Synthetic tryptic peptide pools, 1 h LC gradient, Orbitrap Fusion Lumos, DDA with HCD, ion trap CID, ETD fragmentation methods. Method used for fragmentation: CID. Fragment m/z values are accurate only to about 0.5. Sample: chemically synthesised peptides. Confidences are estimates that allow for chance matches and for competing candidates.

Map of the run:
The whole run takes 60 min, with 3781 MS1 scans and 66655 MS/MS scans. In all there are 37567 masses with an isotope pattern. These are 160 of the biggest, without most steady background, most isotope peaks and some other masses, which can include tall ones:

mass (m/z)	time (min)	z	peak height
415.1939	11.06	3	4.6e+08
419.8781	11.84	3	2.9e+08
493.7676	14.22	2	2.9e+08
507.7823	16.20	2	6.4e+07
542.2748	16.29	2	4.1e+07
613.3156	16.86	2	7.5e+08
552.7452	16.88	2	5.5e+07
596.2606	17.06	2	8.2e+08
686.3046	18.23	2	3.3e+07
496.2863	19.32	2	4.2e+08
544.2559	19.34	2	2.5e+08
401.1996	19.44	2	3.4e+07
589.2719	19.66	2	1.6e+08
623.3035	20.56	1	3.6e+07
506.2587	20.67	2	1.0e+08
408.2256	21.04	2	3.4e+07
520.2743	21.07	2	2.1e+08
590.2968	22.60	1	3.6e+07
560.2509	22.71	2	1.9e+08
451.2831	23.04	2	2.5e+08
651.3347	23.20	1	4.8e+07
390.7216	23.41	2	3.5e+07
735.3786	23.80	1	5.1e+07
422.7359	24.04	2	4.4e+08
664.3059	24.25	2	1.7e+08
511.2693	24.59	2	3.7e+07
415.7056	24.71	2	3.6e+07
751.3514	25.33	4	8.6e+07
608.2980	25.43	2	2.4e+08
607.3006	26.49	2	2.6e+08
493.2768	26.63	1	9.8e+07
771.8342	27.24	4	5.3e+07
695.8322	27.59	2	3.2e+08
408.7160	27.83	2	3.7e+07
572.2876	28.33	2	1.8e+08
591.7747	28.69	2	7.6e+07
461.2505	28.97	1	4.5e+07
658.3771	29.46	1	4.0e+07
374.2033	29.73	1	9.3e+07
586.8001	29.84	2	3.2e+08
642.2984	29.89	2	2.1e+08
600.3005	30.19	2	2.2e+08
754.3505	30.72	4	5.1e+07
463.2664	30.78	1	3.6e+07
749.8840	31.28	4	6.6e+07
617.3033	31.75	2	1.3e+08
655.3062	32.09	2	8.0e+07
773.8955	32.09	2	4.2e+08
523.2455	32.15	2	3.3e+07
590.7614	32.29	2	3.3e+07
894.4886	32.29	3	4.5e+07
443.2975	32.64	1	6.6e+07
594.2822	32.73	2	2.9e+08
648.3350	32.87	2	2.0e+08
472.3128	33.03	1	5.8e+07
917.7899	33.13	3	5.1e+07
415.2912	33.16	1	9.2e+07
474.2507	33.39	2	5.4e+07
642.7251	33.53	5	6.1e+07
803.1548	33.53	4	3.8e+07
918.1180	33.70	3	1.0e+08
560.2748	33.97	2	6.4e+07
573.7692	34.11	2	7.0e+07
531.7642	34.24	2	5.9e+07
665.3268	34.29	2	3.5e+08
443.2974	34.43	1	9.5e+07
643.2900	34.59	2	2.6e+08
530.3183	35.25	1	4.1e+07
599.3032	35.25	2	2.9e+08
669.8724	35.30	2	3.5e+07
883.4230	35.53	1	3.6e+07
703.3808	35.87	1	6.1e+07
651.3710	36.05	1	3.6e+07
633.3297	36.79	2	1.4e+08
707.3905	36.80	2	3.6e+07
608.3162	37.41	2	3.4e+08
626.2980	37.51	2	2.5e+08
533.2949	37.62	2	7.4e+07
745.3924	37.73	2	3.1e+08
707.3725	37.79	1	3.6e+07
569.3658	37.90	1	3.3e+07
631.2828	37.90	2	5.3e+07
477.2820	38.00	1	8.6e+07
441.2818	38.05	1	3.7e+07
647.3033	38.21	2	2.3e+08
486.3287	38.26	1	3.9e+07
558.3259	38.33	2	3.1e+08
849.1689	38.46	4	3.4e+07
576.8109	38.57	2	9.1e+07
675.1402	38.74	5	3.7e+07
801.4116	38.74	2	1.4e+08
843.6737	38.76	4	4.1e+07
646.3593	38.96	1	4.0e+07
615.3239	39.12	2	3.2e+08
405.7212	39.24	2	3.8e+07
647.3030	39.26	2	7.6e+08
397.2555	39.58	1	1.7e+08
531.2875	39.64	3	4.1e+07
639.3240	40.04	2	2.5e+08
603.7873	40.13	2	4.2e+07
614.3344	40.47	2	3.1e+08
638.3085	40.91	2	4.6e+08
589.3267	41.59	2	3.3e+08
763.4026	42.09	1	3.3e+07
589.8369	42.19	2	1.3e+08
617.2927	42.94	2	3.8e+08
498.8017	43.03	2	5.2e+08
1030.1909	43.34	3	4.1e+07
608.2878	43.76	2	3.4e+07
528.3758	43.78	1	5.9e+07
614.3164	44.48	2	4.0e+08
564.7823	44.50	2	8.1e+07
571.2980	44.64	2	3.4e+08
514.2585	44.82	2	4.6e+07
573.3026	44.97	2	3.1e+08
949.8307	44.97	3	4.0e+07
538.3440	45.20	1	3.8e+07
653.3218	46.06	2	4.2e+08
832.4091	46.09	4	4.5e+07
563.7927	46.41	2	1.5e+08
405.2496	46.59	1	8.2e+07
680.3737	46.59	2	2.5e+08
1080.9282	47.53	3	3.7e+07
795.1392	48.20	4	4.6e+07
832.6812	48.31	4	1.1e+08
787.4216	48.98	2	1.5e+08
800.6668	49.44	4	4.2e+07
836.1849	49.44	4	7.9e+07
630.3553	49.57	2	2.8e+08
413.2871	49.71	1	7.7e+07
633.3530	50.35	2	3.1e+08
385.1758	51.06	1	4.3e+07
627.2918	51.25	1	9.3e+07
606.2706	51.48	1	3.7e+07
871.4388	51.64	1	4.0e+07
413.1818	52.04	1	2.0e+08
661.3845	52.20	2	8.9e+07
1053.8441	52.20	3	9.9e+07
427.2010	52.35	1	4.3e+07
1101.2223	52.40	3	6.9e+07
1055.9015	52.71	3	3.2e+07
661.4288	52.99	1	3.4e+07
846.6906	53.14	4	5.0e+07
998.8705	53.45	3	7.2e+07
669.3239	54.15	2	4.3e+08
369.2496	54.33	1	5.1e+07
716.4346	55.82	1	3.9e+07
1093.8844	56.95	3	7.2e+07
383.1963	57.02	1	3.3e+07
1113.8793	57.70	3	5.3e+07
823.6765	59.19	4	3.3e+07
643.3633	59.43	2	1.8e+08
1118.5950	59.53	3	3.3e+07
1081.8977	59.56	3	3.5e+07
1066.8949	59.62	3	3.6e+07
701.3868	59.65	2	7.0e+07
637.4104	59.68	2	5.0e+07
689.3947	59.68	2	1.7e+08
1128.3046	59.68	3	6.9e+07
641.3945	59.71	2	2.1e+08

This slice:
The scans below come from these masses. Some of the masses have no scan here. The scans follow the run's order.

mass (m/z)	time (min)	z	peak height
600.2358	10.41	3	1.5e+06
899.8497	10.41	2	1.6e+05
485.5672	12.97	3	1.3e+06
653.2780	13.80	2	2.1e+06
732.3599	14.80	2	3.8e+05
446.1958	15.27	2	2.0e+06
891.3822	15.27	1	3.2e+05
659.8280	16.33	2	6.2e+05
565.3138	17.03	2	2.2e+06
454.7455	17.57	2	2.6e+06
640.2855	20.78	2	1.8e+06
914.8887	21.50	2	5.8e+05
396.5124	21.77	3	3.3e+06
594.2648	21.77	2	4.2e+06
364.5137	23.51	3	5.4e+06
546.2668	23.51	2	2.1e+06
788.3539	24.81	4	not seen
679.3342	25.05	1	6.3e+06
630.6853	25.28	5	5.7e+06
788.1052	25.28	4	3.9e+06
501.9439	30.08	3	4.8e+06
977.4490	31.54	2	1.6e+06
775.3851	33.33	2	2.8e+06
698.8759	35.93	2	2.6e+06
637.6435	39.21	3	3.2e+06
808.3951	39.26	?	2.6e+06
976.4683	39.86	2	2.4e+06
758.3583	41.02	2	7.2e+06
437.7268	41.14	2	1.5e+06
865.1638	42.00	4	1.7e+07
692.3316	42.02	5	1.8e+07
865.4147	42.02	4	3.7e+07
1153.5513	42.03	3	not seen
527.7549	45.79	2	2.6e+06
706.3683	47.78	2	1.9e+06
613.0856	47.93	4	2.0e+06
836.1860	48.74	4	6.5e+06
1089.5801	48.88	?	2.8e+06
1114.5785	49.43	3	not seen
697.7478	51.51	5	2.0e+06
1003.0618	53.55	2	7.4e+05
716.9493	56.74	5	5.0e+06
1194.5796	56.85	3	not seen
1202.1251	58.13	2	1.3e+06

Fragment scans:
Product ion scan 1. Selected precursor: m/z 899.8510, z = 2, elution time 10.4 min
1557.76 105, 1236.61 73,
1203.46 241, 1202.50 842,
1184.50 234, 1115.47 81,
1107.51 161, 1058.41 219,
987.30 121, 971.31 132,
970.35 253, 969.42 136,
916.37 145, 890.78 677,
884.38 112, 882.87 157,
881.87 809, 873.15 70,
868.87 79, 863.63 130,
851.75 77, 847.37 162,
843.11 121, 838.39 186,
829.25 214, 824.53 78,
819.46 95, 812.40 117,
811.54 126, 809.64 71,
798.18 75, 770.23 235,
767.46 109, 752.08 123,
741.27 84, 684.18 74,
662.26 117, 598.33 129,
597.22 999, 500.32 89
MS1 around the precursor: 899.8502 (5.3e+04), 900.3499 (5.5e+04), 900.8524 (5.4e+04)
Peaks accounted for: y4+ at 500.32; y5+ at 597.22; y6+ at 684.18; y7+ at 741.27; y10+ at 970.35; y11+ at 1107.51; y12+ at 1236.61; y13++ at 662.26; b8+ at 829.25; b9+ at 916.37; b10+ at 987.30; b11+ at 1058.41; b12+ at 1115.47; b13+ at 1202.50; b17++ at 847.37; b10-H2O+ at 969.42; b13-H2O+ at 1184.50; p-H2O++ at 890.78; y5+ 13C at 598.33; y10+ 13C at 971.31; b13+ 13C at 1203.46
Peptide: GSDTDSEHSAAGSPPC(cam)HS [confident]

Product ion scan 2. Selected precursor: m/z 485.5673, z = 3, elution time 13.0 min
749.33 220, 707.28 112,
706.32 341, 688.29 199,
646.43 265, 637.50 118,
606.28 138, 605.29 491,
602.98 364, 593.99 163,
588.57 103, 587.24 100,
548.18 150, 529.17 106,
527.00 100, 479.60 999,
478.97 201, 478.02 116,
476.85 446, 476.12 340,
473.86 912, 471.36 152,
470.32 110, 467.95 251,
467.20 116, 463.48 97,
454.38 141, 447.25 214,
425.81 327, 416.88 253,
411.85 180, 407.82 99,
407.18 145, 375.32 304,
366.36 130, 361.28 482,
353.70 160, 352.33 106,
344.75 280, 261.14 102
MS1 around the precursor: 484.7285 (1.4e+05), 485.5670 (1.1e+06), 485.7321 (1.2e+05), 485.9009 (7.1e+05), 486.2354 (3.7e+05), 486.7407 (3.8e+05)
Peaks accounted for: y2+ at 261.14; y4+ at 447.25; y5+ at 548.18; y6+ at 605.29; y7+ at 706.32; y7++ at 353.70; y11++ at 602.98; b6+ at 749.33; b6++ at 375.32; b7++ at 425.81; b8++ at 454.38; b6-H2O++ at 366.36; b7-H2O++ at 416.88; p-H2O+++ at 479.60; y6+ 13C at 606.28; y7+ 13C at 707.28
Peptide: YSQRDVTGTGENK [confident]

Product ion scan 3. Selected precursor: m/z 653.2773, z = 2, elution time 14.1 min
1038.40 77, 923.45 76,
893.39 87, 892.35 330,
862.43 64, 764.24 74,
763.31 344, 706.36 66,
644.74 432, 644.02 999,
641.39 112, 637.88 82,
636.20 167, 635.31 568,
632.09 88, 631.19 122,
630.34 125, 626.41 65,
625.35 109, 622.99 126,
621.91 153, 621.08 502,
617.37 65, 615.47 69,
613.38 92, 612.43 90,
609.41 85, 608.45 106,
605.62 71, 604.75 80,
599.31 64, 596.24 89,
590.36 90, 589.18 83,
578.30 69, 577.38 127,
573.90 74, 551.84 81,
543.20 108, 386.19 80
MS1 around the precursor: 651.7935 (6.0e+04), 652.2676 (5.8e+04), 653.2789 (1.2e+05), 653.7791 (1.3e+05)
Peaks accounted for: y5+ at 577.38; y6+ at 706.36; y7+ at 763.31; y8+ at 892.35; y11++ at 589.18; b6+ at 543.20; y10-H2O++ at 551.84; a5+ at 386.19; p-H2O++ at 644.02; y7+ 13C at 764.24; y8+ 13C at 893.39
Peptide: AGGDIEGENC(cam)GAR [confident]

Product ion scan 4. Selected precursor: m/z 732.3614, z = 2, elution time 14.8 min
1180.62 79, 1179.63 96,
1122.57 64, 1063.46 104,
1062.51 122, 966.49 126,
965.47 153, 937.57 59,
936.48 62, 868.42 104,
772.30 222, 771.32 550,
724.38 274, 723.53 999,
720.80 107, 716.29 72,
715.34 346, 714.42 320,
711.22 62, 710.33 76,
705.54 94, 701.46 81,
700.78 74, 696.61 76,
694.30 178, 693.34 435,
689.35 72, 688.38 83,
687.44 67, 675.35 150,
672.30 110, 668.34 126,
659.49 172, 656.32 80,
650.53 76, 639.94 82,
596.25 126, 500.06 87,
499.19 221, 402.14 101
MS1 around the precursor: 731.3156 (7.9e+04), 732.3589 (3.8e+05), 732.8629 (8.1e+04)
Peaks accounted for: y4+ at 402.14; y5+ at 499.19; y6+ at 596.25; y7+ at 693.34; y9+ at 936.48; y11+ at 1122.57; y12+ at 1179.63; y13++ at 639.94; b8+ at 656.32; b9+ at 771.32; b10+ at 868.42; b11+ at 965.47; b12+ at 1062.51; b15++ at 659.49; y7-H2O+ or y14++ at 675.35; p-H2O++ at 723.53; y5+ 13C at 500.06; y7+ 13C at 694.30; b9+ 13C at 772.30; b12+ 13C at 1063.46; y12+ 13C at 1180.62
Peptide: GGAVGGEKDPPPPGTQ [confident]

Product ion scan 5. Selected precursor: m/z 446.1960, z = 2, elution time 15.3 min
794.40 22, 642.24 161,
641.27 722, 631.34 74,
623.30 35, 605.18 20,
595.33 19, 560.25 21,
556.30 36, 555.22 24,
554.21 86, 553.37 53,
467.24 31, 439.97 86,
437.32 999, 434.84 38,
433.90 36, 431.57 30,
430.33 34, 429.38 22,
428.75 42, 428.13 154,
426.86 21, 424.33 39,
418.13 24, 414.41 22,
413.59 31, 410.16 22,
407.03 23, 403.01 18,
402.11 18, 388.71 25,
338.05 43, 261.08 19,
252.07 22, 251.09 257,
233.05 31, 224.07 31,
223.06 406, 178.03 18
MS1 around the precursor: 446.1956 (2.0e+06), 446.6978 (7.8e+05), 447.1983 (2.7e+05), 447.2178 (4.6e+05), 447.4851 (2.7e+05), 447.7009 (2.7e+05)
Peaks accounted for: y3+ at 467.24; y4+ at 554.21; y5+ at 641.27; b2+ at 251.09; b3+ at 338.05; y5-H2O+ at 623.30; b2-H2O+ at 233.05; a2+ at 223.06; a5+ at 560.25; p-H2O++ at 437.32; y4+ 13C at 555.22; y5+ 13C at 642.24
Peptide: SYSSYER [confident]

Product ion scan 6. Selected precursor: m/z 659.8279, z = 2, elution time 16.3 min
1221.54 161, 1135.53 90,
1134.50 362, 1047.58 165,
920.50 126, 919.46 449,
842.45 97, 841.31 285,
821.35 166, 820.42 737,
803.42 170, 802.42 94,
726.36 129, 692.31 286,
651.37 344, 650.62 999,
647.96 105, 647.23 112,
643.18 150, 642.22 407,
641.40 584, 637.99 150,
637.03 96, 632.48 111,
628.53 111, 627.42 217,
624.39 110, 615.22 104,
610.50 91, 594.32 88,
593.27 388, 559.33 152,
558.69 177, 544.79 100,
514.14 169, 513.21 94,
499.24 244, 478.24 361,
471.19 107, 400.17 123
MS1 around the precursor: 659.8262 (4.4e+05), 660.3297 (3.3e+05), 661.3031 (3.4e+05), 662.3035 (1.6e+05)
Peaks accounted for: y4+ at 478.24; y5+ at 593.27; y6+ at 692.31; y7+ at 820.42; y8+ at 919.46; y9+ at 1047.58; y10+ at 1134.50; y11+ at 1221.54; b4+ at 400.17; b5+ at 499.24; b6+ at 627.42; b7+ at 726.36; b8+ at 841.31; y7-H2O+ at 802.42; a5+ at 471.19; p-H2O++ at 650.62; y5+ 13C at 594.32; b6+ 13C at 628.53; y7+ 13C at 821.35; b8+ 13C at 842.45; y8+ 13C at 920.50; y10+ 13C at 1135.53
Peptide: PSSQVQVDTTEK [confident]

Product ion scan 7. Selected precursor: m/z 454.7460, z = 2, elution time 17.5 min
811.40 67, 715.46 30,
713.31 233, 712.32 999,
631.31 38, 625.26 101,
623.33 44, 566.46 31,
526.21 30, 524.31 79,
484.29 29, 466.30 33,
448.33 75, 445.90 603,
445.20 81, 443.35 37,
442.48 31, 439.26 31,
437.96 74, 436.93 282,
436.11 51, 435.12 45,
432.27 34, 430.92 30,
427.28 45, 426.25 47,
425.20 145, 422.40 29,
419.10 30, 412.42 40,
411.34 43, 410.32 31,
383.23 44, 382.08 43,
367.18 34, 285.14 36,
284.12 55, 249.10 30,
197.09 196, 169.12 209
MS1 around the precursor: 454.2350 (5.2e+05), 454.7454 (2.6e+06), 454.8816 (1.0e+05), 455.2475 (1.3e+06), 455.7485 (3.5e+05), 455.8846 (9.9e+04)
Peaks accounted for: y3+ at 425.20; y4+ at 524.31; y5+ at 625.26; y6+ at 712.32; y7+ at 811.40; b2+ at 197.09; b3+ at 284.12; b5+ at 484.29; b4-H2O+ at 367.18; b5-H2O+ at 466.30; a2+ at 169.12; p-H2O++ at 445.90; y3+ 13C at 426.25; y6+ 13C at 713.31
Peptide: PVSTVYSR [confident]

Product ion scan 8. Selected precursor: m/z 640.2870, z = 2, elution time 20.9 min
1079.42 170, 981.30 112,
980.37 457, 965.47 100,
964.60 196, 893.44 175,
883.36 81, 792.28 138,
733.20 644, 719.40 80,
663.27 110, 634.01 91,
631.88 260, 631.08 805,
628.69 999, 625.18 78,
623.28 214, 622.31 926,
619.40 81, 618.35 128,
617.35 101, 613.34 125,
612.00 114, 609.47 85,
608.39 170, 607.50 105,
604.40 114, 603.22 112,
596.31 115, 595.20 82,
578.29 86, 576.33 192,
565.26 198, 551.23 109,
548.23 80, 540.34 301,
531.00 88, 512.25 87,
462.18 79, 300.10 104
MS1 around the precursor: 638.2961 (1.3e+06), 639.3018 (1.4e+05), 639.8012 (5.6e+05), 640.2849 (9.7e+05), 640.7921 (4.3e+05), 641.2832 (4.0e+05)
Peaks accounted for: y4+ at 548.23; y5+ at 663.27; y6+ at 792.28; y7+ at 893.44; y8+ at 980.37; y9+ at 1079.42; y9++ at 540.34; b3+ at 300.10; b6+ at 617.35; p-H2O++ at 631.08; y8+ 13C at 981.30
Peptide: SLVSTEDEEDR [confident]

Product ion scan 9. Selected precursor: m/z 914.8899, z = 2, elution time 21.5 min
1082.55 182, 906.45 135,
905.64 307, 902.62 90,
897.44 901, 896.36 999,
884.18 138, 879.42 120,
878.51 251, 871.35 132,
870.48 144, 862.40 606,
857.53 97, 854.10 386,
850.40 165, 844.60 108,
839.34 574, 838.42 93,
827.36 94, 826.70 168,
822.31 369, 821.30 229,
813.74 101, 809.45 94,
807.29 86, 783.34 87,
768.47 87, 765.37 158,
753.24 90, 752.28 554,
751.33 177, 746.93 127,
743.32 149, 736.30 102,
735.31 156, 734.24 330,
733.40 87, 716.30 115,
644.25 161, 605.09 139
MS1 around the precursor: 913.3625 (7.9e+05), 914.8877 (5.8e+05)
Peaks accounted for: y8+ at 884.18; y14++ at 807.29; b12++ at 734.24; b15++ at 862.40; p-H2O++ at 905.64
Peptide: NTLENC(cam)VNHPC(cam)QANAS [probable]

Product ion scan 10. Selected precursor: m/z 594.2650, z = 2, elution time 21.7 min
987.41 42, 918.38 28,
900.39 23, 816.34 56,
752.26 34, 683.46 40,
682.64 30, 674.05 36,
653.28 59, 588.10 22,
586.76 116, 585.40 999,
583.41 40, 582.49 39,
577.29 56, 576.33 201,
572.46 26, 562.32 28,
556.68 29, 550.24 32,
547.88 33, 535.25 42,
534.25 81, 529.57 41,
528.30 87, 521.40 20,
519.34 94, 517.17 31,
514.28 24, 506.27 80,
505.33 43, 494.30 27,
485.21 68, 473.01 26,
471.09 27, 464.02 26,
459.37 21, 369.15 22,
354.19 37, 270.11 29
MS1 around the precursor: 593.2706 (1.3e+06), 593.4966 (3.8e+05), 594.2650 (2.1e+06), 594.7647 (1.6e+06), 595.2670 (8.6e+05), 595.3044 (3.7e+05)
Peaks accounted for: y3+ at 270.11; y4+ at 369.15; y5+ at 506.27; y6+ at 653.28; y7+ at 816.34; b7+ at 918.38; b8++ at 528.30; b3-H2O+ at 354.19; b4-H2O+ at 517.17; b7-H2O+ at 900.39; b8-H2O++ at 519.34; p-H2O++ at 585.40
Peptide: ENQYFHVHGG [confident]

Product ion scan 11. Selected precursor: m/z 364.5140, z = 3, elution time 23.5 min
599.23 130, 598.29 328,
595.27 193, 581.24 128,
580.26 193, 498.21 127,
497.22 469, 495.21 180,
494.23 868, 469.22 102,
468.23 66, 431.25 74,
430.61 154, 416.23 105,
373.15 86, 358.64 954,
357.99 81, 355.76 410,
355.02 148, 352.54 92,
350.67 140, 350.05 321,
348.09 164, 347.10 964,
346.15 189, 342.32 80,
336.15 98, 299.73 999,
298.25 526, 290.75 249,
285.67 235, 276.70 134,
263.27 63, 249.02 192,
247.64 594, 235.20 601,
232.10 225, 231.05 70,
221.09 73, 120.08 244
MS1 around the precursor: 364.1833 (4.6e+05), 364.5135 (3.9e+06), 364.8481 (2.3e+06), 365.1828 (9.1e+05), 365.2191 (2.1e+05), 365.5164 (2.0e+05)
Peaks accounted for: y2+ at 232.10; y3+ at 347.10; y4+ at 494.23; y4++ at 247.64; y5+ at 595.27; y5++ at 298.25; b2+ at 235.20; b4+ at 497.22; b4++ at 249.02; b5+ at 598.29; b5++ at 299.73; b6++ at 373.15; b7++ at 430.61; b5-H2O+ at 580.26; b5-H2O++ at 290.75; p-H2O+++ at 358.64; imm. F at 120.08; y4+ 13C at 495.21; b4+ 13C at 498.21; b5+ 13C at 599.23
Peptide: PHYVTFDGR [confident]

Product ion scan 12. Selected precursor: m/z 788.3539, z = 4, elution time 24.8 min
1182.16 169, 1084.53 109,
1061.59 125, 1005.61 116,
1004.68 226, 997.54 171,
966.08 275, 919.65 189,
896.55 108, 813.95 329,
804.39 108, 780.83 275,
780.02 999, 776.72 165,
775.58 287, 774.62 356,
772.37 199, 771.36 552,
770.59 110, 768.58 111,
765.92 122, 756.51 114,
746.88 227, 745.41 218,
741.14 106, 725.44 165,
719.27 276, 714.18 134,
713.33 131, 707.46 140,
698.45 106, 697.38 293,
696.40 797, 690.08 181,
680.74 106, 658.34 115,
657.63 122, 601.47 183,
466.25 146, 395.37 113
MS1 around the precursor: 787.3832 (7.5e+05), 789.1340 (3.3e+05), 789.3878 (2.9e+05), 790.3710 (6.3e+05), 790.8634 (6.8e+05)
Peaks accounted for: y4+ at 466.25; y7++ at 395.37; y22+++ at 774.62; b21+++ at 707.46; y7-H2O+ at 771.36; y7-H2O+ 13C at 772.37
Peptide: GSDTDSEHSAAGSPPC(cam)HSPELLQPPEPGHR via the M+1 peak [unlikely]

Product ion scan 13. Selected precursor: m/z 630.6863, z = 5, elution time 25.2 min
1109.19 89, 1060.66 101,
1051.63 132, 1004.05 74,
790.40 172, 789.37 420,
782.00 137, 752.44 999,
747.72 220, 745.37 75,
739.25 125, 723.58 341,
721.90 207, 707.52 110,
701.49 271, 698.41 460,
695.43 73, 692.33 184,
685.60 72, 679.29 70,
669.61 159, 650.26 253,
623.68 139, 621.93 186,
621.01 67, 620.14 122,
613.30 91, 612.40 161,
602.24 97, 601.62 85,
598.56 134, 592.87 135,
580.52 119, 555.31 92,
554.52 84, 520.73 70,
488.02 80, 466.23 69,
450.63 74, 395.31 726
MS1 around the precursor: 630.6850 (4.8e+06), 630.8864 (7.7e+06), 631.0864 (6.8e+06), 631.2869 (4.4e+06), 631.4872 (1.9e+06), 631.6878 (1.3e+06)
Peaks accounted for: y4+ at 466.23; y7+ at 789.37; y7++ at 395.31; y12++ at 685.60; y18+++ at 679.29; y20+++ at 721.90; b13++ at 601.62; b20++ at 1004.05; b21++ at 1060.66; b21+++ at 707.52; b21-H2O++ at 1051.63; b14++ or y17+++ at 650.26; y6+ or b7+ at 692.33; y19+++ or b15++ at 698.41; y7+ 13C at 790.40
Peptide: GSDTDSEHSAAGSPPC(cam)HSPELLQPPEPGHR [probable]

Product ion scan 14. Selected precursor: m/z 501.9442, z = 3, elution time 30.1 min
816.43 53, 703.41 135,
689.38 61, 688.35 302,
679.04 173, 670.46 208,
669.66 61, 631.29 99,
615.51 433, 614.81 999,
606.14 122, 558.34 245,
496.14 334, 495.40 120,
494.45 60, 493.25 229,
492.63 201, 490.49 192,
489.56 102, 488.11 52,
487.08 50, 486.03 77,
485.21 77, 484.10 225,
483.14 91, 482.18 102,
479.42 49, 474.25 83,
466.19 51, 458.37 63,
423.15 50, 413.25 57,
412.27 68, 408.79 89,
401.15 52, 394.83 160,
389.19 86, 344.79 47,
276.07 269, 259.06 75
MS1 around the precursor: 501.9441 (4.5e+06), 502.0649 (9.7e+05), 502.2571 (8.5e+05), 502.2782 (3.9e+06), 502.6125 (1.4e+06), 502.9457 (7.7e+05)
Peaks accounted for: y5+ at 631.29; y6+ at 688.35; y6++ at 344.79; y7++ at 401.15; y8++ at 466.19; y12++ at 679.04; b6+ at 703.41; b7+ at 816.43; b7++ at 408.79; y2+ or b2+ at 276.07; y3+ or b3+ at 389.19; y10++ or b10++ at 558.34; y11++ or b11++ at 614.81; p-H2O+++ at 496.14; y6+ 13C at 689.38
Peptide: FQIKGEIGNQLEK [confident]

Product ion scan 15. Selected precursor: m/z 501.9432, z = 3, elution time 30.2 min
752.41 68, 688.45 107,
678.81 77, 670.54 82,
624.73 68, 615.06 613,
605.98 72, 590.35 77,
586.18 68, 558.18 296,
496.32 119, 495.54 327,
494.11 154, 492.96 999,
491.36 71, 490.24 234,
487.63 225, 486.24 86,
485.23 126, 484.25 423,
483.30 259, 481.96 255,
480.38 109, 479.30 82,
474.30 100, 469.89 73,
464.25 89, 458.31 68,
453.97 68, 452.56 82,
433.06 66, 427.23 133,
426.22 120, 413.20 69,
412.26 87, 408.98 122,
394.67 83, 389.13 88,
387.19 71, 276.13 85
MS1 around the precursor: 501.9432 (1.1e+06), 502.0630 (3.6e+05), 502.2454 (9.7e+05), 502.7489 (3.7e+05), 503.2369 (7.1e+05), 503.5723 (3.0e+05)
The same precursor as scan 14 and at about the same time. Shared peaks include that scan's b7++, y6+ and y12++.
Peaks accounted for: y6+ at 688.45; y12++ at 678.81; b7++ at 408.98; y2+ or b2+ at 276.13; y3+ or b3+ at 389.13; b10++ or y10++ at 558.18; y11++ or b11++ at 615.06
Peptide: FQIKGEIGNQLEK [confident]

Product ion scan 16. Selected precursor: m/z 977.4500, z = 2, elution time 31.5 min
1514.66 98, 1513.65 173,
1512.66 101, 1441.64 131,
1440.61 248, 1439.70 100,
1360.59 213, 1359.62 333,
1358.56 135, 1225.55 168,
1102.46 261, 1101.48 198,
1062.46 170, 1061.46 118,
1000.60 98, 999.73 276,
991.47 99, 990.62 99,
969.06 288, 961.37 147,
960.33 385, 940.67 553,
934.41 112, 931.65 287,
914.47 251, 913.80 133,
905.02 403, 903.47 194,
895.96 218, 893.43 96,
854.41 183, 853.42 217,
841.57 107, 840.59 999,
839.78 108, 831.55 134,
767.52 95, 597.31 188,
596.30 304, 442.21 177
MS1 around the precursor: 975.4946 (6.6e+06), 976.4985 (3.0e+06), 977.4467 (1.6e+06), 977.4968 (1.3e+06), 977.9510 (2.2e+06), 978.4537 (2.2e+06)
Peaks accounted for: y5+ at 442.21; y7+ at 596.30; y9+ at 853.42; y11+ at 1061.46; y14+ at 1439.70; y17++ at 839.78; b9+ at 893.43; b11+ at 1101.48; b13+ at 1358.56; b15+ at 1512.66
Peptide: AGFPAASQYAHPC(cam)PGPPTAG [probable]

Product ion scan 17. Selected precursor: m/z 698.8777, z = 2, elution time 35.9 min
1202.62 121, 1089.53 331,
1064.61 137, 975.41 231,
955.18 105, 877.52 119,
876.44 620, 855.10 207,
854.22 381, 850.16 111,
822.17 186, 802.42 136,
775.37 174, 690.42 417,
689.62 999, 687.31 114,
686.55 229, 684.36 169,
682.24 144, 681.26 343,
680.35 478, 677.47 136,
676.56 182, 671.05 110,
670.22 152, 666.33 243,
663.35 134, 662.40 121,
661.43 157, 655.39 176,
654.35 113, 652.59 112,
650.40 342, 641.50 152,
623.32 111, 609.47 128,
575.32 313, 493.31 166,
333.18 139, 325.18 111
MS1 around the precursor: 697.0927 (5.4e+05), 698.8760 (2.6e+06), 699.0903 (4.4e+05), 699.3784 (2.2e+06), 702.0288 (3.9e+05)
Peaks accounted for: y3+ at 333.18; y5+ at 575.32; y7+ at 775.37; y8+ at 876.44; y9+ at 975.41; y10+ at 1089.53; y11+ at 1202.62; y12++ at 650.40; b10+ at 1064.61; y12-H2O++ at 641.50; a5+ at 493.31; p-H2O++ at 689.62; y8+ 13C at 877.52
Peptide: PPLNVTAEIEGTR [confident]

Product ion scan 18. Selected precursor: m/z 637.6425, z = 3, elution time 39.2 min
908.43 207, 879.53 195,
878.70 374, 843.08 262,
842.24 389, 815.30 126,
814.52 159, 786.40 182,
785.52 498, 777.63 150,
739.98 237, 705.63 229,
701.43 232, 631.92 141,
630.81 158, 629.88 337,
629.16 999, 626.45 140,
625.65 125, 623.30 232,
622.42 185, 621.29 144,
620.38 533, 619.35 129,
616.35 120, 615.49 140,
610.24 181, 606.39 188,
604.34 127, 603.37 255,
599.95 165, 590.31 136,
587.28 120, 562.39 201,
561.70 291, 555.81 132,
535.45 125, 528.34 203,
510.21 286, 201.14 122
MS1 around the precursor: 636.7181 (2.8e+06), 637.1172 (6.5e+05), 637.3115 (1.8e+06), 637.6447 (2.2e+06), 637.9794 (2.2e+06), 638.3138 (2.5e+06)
Peaks accounted for: y4+ at 510.21; y12++ at 705.63; y13++ at 785.52; y14++ at 842.24; b5+ at 615.49; b12++ at 701.43; b14++ at 814.52; b15++ at 878.70; a2+ at 201.14; a5+ at 587.28
Peptide: DILC(cam)LVEHNGIHPEQH [confident]

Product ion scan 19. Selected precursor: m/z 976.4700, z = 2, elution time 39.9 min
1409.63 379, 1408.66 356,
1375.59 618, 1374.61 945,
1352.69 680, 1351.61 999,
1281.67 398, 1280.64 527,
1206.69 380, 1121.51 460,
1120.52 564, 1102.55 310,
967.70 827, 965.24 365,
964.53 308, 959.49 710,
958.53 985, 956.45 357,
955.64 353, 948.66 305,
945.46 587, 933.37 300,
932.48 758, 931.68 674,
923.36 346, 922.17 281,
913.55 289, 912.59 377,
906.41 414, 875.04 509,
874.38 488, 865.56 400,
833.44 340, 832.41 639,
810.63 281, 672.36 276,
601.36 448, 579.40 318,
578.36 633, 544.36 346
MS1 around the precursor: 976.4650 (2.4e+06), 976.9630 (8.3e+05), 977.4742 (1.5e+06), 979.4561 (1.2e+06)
Peaks accounted for: y5+ at 544.36; y6+ at 601.36; y7+ at 672.36; y8+ at 832.41; y9+ at 945.46; y11+ at 1206.69; y13+ at 1374.61; b5+ at 578.36; b8+ at 906.41; b10+ at 1120.52; b11+ at 1280.64; b12+ at 1351.61; b13+ at 1408.66; b10-H2O+ at 1102.55; p-H2O++ at 967.70; b5+ 13C at 579.40; y8+ 13C at 833.44; b10+ 13C at 1121.51; b11+ 13C at 1281.67; b12+ 13C at 1352.69; y13+ 13C at 1375.59; b13+ 13C at 1409.63
Peptide: VVHELPAC(cam)TLC(cam)AGPLEDA [confident]

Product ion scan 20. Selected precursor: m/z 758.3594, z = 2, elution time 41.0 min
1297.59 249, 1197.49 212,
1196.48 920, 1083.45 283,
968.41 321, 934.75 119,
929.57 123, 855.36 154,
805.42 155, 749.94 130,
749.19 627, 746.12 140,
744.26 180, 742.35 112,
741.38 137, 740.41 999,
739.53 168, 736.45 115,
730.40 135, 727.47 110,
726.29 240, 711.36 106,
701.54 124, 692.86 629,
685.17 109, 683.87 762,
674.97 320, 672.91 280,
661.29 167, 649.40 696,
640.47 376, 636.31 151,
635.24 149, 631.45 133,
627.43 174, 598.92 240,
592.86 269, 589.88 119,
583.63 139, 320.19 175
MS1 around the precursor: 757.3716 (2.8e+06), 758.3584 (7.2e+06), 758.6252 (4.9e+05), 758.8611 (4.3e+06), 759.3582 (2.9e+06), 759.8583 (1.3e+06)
Peaks accounted for: y3+ at 320.19; y6+ at 661.29; y12++ at 672.91; b7+ at 726.29; b8+ at 855.36; b9+ at 968.41; b10+ at 1083.45; b11+ at 1196.48; b11++ at 598.92; b12+ at 1297.59; b12++ at 649.40; b13++ at 692.86; p-H2O++ at 749.19; b7+ 13C at 727.47; b11+ 13C at 1197.49
Peptide: GNHLC(cam)GSELDITSL [confident]

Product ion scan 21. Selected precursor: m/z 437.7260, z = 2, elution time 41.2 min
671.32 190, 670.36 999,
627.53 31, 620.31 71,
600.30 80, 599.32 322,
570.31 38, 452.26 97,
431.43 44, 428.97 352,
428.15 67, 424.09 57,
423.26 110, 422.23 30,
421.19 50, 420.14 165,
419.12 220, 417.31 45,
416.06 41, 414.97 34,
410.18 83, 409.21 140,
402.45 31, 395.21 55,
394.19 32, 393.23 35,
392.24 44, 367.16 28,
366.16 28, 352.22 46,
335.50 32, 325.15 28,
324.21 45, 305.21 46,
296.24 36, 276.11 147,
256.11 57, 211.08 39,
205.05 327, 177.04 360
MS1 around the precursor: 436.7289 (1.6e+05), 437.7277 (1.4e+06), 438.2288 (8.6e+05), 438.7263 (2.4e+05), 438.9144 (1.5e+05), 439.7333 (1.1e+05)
Peaks accounted for: y3+ at 305.21; y4+ at 452.26; y5+ at 599.32; y6+ at 670.36; y7++ at 409.21; b2+ at 205.05; b3+ at 276.11; b4+ at 423.26; b5+ at 570.31; a2+ at 177.04; a4+ at 395.21; p-H2O++ at 428.97; y5+ 13C at 600.30; y6+ 13C at 671.32
Peptide: GFAFFGTK [confident]

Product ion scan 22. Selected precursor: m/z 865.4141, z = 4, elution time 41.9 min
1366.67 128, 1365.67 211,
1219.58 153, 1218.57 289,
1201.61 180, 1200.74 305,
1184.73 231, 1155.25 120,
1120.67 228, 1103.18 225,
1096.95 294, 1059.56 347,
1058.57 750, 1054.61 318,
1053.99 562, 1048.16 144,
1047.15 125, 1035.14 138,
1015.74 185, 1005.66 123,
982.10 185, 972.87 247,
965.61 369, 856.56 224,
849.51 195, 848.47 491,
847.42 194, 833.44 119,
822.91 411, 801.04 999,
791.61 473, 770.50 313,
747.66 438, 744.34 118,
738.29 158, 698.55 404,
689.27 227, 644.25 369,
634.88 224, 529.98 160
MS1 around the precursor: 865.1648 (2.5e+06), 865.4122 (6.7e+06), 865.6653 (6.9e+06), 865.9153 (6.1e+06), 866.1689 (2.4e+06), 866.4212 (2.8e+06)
Peaks accounted for: y6+ at 644.25; y7+ at 791.61; y8+ at 848.47; y10+ at 1058.57; y10++ at 529.98; y11+ at 1218.57; y12+ at 1365.67; y14++ at 833.44; y18++ at 1103.18; y19++ at 1184.73; y25+++ at 1015.74; y26+++ at 1053.99; b16++ at 965.61; b17++ at 1047.15; b17+++ at 698.55; b18++ at 1120.67; b18+++ at 747.66; b19++ at 1200.74; b19+++ at 801.04; b24+++ at 982.10; b25+++ at 1005.66; y8+ 13C at 849.51; y10+ 13C at 1059.56; y11+ 13C at 1219.58; y12+ 13C at 1366.67
Peptide: GLKDESLAYIYHC(cam)QNHYFC(cam)PIGFEATPVK via the M+1 peak [probable]

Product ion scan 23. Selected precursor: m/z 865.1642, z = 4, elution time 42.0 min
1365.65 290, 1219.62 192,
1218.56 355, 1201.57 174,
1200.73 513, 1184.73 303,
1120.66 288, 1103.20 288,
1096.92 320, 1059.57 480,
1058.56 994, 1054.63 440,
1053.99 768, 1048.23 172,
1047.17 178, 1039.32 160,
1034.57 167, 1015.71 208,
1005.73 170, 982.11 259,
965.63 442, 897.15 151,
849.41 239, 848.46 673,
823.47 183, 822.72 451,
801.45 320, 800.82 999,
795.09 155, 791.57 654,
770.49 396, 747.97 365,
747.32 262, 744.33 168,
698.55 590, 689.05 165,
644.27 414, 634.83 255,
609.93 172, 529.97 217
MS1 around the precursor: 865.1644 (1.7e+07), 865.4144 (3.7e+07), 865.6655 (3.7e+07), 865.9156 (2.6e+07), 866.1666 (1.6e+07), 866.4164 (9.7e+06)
Peaks accounted for: y6+ at 644.27; y7+ at 791.57; y8+ at 848.46; y10+ at 1058.56; y10++ at 529.97; y11+ at 1218.56; y11++ at 609.93; y12+ at 1365.65; y17++ at 1034.57; y18++ at 1103.20; y19++ at 1184.73; y25+++ at 1015.71; y26+++ at 1053.99; b15++ at 897.15; b16++ at 965.63; b17++ at 1047.17; b17+++ at 698.55; b18++ at 1120.66; b18+++ at 747.32; b19++ at 1200.73; b19+++ at 800.82; b24+++ at 982.11; b25+++ at 1005.73; b26+++ at 1039.32; y8+ 13C at 849.41; y10+ 13C at 1059.57; y11+ 13C at 1219.62
Peptide: GLKDESLAYIYHC(cam)QNHYFC(cam)PIGFEATPVK [confident]

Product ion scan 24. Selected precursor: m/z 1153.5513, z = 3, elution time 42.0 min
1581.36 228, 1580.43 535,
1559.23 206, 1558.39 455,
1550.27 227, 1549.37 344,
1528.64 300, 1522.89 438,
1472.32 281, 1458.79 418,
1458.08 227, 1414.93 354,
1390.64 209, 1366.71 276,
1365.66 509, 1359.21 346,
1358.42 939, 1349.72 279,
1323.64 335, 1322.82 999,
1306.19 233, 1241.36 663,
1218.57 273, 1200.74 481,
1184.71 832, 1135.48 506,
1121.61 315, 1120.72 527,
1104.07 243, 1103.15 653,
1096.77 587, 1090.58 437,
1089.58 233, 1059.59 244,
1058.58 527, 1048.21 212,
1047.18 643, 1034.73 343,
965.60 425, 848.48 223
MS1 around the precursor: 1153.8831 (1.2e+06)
Peaks accounted for: y8+ at 848.48; y10+ at 1058.58; y11+ at 1218.57; y12+ at 1365.66; y13+ at 1528.64; y17++ at 1034.73; y18++ at 1103.15; y19++ at 1184.71; y20++ at 1241.36; y21++ at 1322.82; y22++ at 1358.42; y23++ at 1414.93; y24++ at 1458.08; y25++ at 1522.89; y26++ at 1580.43; y27+++ at 1096.77; b10+ at 1090.58; b12+ at 1390.64; b16++ at 965.60; b17++ at 1047.18; b18++ at 1120.72; b19++ at 1200.74; b24++ at 1472.32; b26++ at 1558.39; y10+ 13C at 1059.59; y12+ 13C at 1366.71
Peptide: GLKDESLAYIYHC(cam)QNHYFC(cam)PIGFEATPVK via the M+1 peak [confident]

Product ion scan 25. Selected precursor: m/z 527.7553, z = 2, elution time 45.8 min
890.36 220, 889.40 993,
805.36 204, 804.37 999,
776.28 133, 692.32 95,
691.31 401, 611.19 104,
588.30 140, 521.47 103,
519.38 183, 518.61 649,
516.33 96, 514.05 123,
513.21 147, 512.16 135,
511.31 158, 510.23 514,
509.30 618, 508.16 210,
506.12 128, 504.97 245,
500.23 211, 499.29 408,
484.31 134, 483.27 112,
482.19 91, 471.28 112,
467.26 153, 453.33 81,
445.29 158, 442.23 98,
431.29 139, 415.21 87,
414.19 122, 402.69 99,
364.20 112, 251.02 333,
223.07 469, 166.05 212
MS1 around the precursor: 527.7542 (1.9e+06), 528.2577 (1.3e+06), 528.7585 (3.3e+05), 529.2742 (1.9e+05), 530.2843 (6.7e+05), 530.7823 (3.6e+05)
Peaks accounted for: y1+ at 166.05; y4+ at 467.26; y6+ at 691.31; y7+ at 804.37; y7++ at 402.69; y8++ at 484.31; b2+ at 251.02; b3+ at 364.20; b5+ at 588.30; b7+ at 776.28; b8+ at 889.40; b8++ at 445.29; a2+ at 223.07; p-H2O++ at 518.61; y6+ 13C at 692.32; y7+ 13C at 805.36; b8+ 13C at 890.36
Peptide: SYLSHMGLF [confident]

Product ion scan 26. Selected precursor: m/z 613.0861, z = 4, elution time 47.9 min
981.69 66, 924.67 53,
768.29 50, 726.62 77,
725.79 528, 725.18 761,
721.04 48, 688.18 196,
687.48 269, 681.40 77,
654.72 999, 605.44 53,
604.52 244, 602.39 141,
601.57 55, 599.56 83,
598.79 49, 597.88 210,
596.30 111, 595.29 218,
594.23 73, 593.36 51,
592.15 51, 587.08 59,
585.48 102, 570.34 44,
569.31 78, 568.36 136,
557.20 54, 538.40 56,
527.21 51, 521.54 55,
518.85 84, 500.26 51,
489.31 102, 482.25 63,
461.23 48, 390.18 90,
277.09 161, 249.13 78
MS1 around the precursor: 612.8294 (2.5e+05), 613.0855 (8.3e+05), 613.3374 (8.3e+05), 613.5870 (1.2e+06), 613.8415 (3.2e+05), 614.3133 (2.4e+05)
Peaks accounted for: y5+ at 568.36; y6+ at 681.40; y13++ at 725.79; y16+++ at 597.88; y17++ at 924.67; y18+++ at 654.72; y19+++ at 687.48; y20+++ at 725.18; b2+ at 277.09; b3+ at 390.18; b4+ at 489.31; b5+ at 602.39; b11++ at 604.52; b11-H2O++ at 595.29; a2+ at 249.13
Peptide: FELVLGPDQHAYTLALLGNHLK [confident]

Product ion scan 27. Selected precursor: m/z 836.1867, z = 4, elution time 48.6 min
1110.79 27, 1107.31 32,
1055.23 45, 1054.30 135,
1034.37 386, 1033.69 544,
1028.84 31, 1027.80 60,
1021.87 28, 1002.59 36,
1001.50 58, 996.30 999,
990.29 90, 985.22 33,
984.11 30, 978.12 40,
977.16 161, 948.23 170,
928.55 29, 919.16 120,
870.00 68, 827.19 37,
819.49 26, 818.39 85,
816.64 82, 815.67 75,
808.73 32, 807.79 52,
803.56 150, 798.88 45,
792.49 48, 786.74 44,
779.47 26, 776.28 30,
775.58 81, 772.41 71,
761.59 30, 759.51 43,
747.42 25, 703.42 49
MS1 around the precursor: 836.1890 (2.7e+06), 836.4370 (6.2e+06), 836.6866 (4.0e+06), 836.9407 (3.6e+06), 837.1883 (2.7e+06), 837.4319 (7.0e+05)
Peaks accounted for: y9+ at 1001.50; y18++ at 1054.30; y19++ at 1110.79; y23+++ at 919.16; y24+++ at 948.23; y25+++ at 977.16; y26+++ at 996.30; y27+++ at 1033.69; y9+ 13C at 1002.59
Peptide: DQLGSSFYSHLPELHIFQIKGEIANQLEK [probable]

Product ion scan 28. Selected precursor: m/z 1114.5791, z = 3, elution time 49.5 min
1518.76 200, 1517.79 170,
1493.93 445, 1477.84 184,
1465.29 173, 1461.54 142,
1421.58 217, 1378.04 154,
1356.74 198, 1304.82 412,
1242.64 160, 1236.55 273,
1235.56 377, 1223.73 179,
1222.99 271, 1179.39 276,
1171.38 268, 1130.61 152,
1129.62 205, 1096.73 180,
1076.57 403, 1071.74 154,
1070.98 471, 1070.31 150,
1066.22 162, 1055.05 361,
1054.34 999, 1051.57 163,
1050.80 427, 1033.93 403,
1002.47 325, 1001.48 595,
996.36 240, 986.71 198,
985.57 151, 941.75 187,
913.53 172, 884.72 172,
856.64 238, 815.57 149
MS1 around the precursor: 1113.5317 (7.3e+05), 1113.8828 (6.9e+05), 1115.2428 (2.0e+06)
Same neutral mass as scan 27, in a different charge state. Recurring here: scan 27's y9+, y18++ and y27+++.
Peaks accounted for: y9+ at 1001.48; y10+ at 1129.62; y11+ at 1242.64; y13+ at 1517.79; y15++ at 884.72; y18++ at 1054.34; y20++ at 1179.39; y21++ at 1222.99; y23++ at 1378.04; y24++ at 1421.58; y27+++ at 1033.93; y28+++ at 1076.57; b11+ at 1235.56; b13+ at 1461.54; b15++ at 856.64; b17++ at 986.71; b18++ at 1050.80; b20++ at 1171.38; y7+ or y21+++ at 815.57; b9+ or b26+++ at 985.57; y9+ 13C at 1002.47; y10+ 13C at 1130.61; b11+ 13C at 1236.55; y13+ 13C at 1518.76
Peptide: DQLGSSFYSHLPELHIFQIKGEIANQLEK [confident]

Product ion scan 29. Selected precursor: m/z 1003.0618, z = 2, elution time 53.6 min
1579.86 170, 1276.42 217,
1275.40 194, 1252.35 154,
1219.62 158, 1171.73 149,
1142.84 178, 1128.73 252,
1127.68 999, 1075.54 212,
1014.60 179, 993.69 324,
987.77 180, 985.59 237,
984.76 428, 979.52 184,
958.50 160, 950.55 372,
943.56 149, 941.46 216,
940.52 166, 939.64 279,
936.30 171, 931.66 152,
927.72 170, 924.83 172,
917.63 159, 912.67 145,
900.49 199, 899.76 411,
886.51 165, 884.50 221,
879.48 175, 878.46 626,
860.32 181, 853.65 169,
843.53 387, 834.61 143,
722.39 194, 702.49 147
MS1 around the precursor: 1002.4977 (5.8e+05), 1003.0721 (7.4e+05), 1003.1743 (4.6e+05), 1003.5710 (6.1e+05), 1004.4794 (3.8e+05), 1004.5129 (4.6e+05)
Peaks accounted for: y8+ at 878.46; y15+ at 1579.86; b9+ at 943.56; b10+ at 1014.60; b11+ at 1127.68; b16++ at 843.53; b18++ at 950.55; y8-H2O+ at 860.32; p-H2O++ at 993.69; y8+ 13C at 879.48; b11+ 13C at 1128.73
Peptide: IQLAPAVHLALPTC(cam)SLLTS [probable]

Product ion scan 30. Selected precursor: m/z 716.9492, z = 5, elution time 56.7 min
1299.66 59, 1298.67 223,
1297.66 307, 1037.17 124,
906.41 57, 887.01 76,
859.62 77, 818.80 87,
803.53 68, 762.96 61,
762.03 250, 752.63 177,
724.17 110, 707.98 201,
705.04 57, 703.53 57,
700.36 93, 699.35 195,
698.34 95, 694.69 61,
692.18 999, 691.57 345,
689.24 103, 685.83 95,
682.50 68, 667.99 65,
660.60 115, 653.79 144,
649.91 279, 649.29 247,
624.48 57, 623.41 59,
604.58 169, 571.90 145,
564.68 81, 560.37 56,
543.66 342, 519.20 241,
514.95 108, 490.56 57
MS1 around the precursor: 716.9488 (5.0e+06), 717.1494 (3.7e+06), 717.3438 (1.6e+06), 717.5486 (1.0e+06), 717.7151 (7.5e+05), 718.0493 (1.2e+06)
Peaks accounted for: y5+ at 623.41; y8++ at 543.66; y10+ at 1297.66; y10++ at 649.29; b4+ at 519.20; b15++ at 906.41; b16+++ at 653.79; b17++ at 1037.17; b17+++ at 691.57; b18+++ at 724.17; b19+++ at 762.03; b22+++ at 887.01; y10+ 13C at 1298.67
Peptide: HSFFDHGYNHLVDQNFNPLPDYWLSLLYK via the M+1 peak [probable]

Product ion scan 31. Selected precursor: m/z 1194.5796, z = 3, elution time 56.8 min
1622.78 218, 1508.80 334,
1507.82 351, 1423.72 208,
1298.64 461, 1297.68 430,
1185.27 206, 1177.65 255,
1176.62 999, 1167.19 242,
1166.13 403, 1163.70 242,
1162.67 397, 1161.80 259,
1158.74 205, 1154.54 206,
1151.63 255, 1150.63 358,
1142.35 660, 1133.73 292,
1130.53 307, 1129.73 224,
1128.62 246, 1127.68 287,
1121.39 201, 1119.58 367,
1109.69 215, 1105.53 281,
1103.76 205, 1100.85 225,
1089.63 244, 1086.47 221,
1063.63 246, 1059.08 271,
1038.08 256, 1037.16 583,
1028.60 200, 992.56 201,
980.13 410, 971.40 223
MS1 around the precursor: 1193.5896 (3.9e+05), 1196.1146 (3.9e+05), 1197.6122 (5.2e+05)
Peaks accounted for: y10+ at 1297.68; y12+ at 1507.82; y17++ at 1063.63; y27+++ at 1119.58; b9+ at 1105.53; b16++ at 980.13; b17++ at 1037.16; b19++ at 1142.35; y12+ 13C at 1508.80
Peptide: HSFFDHGYNHLVDQNFNPLPDYWLSLLYK via the M+2 peak [possible]

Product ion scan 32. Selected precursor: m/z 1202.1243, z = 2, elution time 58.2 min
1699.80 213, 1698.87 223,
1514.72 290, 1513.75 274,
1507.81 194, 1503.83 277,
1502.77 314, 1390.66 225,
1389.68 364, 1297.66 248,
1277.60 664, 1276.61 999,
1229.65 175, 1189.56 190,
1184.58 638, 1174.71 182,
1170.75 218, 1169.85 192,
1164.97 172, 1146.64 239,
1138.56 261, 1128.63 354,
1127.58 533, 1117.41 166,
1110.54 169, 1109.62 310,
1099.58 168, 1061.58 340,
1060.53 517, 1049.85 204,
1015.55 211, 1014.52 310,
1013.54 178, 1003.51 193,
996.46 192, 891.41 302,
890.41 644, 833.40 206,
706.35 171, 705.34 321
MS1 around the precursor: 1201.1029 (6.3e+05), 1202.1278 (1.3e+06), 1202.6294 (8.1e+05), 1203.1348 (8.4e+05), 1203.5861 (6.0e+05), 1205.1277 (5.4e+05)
Peaks accounted for: y6+ at 705.34; y7+ at 833.40; y8+ at 890.41; y9+ at 1003.51; y10+ at 1060.53; y11+ at 1189.56; y12+ at 1276.61; y13+ at 1389.68; y14+ at 1502.77; b11+ at 1014.52; b12+ at 1127.58; b16+ at 1513.75; b18+ at 1698.87; b11-H2O+ at 996.46; b12-H2O+ at 1109.62; a12+ at 1099.58; y6+ 13C at 706.35; y8+ 13C at 891.41; b11+ 13C at 1015.55; y10+ 13C at 1061.58; b12-H2O+ 13C at 1110.54; b12+ 13C at 1128.63; y12+ 13C at 1277.60; y13+ 13C at 1390.66; y14+ 13C at 1503.83; b16+ 13C at 1514.72; b18+ 13C at 1699.80
Peptide: GSASSLVEAVLISEGLGQFAQDPK [probable]

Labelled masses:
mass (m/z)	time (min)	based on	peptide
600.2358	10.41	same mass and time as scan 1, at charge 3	GSDTDSEHSAAGSPPC(cam)HS
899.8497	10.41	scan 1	GSDTDSEHSAAGSPPC(cam)HS
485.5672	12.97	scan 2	YSQRDVTGTGENK
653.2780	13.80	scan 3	AGGDIEGENC(cam)GAR
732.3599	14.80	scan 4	GGAVGGEKDPPPPGTQ
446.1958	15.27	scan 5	SYSSYER
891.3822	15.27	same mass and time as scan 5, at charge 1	SYSSYER
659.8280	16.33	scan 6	PSSQVQVDTTEK
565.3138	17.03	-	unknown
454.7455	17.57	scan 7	PVSTVYSR
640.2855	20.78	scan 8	SLVSTEDEEDR
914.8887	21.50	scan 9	NTLENC(cam)VNHPC(cam)QANAS
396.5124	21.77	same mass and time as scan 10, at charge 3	ENQYFHVHGG
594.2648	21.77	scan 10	ENQYFHVHGG
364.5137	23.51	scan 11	PHYVTFDGR
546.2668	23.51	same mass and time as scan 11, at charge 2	PHYVTFDGR
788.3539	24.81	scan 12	GSDTDSEHSAAGSPPC(cam)HSPELLQPPEPGHR via the M+1 peak (only a guess)
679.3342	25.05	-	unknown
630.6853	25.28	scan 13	GSDTDSEHSAAGSPPC(cam)HSPELLQPPEPGHR
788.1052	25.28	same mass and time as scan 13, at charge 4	GSDTDSEHSAAGSPPC(cam)HSPELLQPPEPGHR
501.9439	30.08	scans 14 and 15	FQIKGEIGNQLEK
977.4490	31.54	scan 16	AGFPAASQYAHPC(cam)PGPPTAG
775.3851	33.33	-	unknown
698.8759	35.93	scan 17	PPLNVTAEIEGTR
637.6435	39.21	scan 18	DILC(cam)LVEHNGIHPEQH
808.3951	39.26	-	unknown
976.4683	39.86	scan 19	VVHELPAC(cam)TLC(cam)AGPLEDA
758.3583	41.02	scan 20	GNHLC(cam)GSELDITSL
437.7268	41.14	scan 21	GFAFFGTK
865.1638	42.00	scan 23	GLKDESLAYIYHC(cam)QNHYFC(cam)PIGFEATPVK
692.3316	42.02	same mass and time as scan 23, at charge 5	GLKDESLAYIYHC(cam)QNHYFC(cam)PIGFEATPVK
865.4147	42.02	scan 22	GLKDESLAYIYHC(cam)QNHYFC(cam)PIGFEATPVK via the M+1 peak
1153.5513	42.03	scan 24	GLKDESLAYIYHC(cam)QNHYFC(cam)PIGFEATPVK via the M+1 peak
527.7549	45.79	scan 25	SYLSHMGLF
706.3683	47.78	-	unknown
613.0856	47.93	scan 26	FELVLGPDQHAYTLALLGNHLK
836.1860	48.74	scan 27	DQLGSSFYSHLPELHIFQIKGEIANQLEK
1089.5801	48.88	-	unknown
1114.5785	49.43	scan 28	DQLGSSFYSHLPELHIFQIKGEIANQLEK
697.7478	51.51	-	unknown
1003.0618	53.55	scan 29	IQLAPAVHLALPTC(cam)SLLTS
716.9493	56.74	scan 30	HSFFDHGYNHLVDQNFNPLPDYWLSLLYK via the M+1 peak
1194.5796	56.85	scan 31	HSFFDHGYNHLVDQNFNPLPDYWLSLLYK via the M+2 peak (uncertain)
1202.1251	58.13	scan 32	GSASSLVEAVLISEGLGQFAQDPK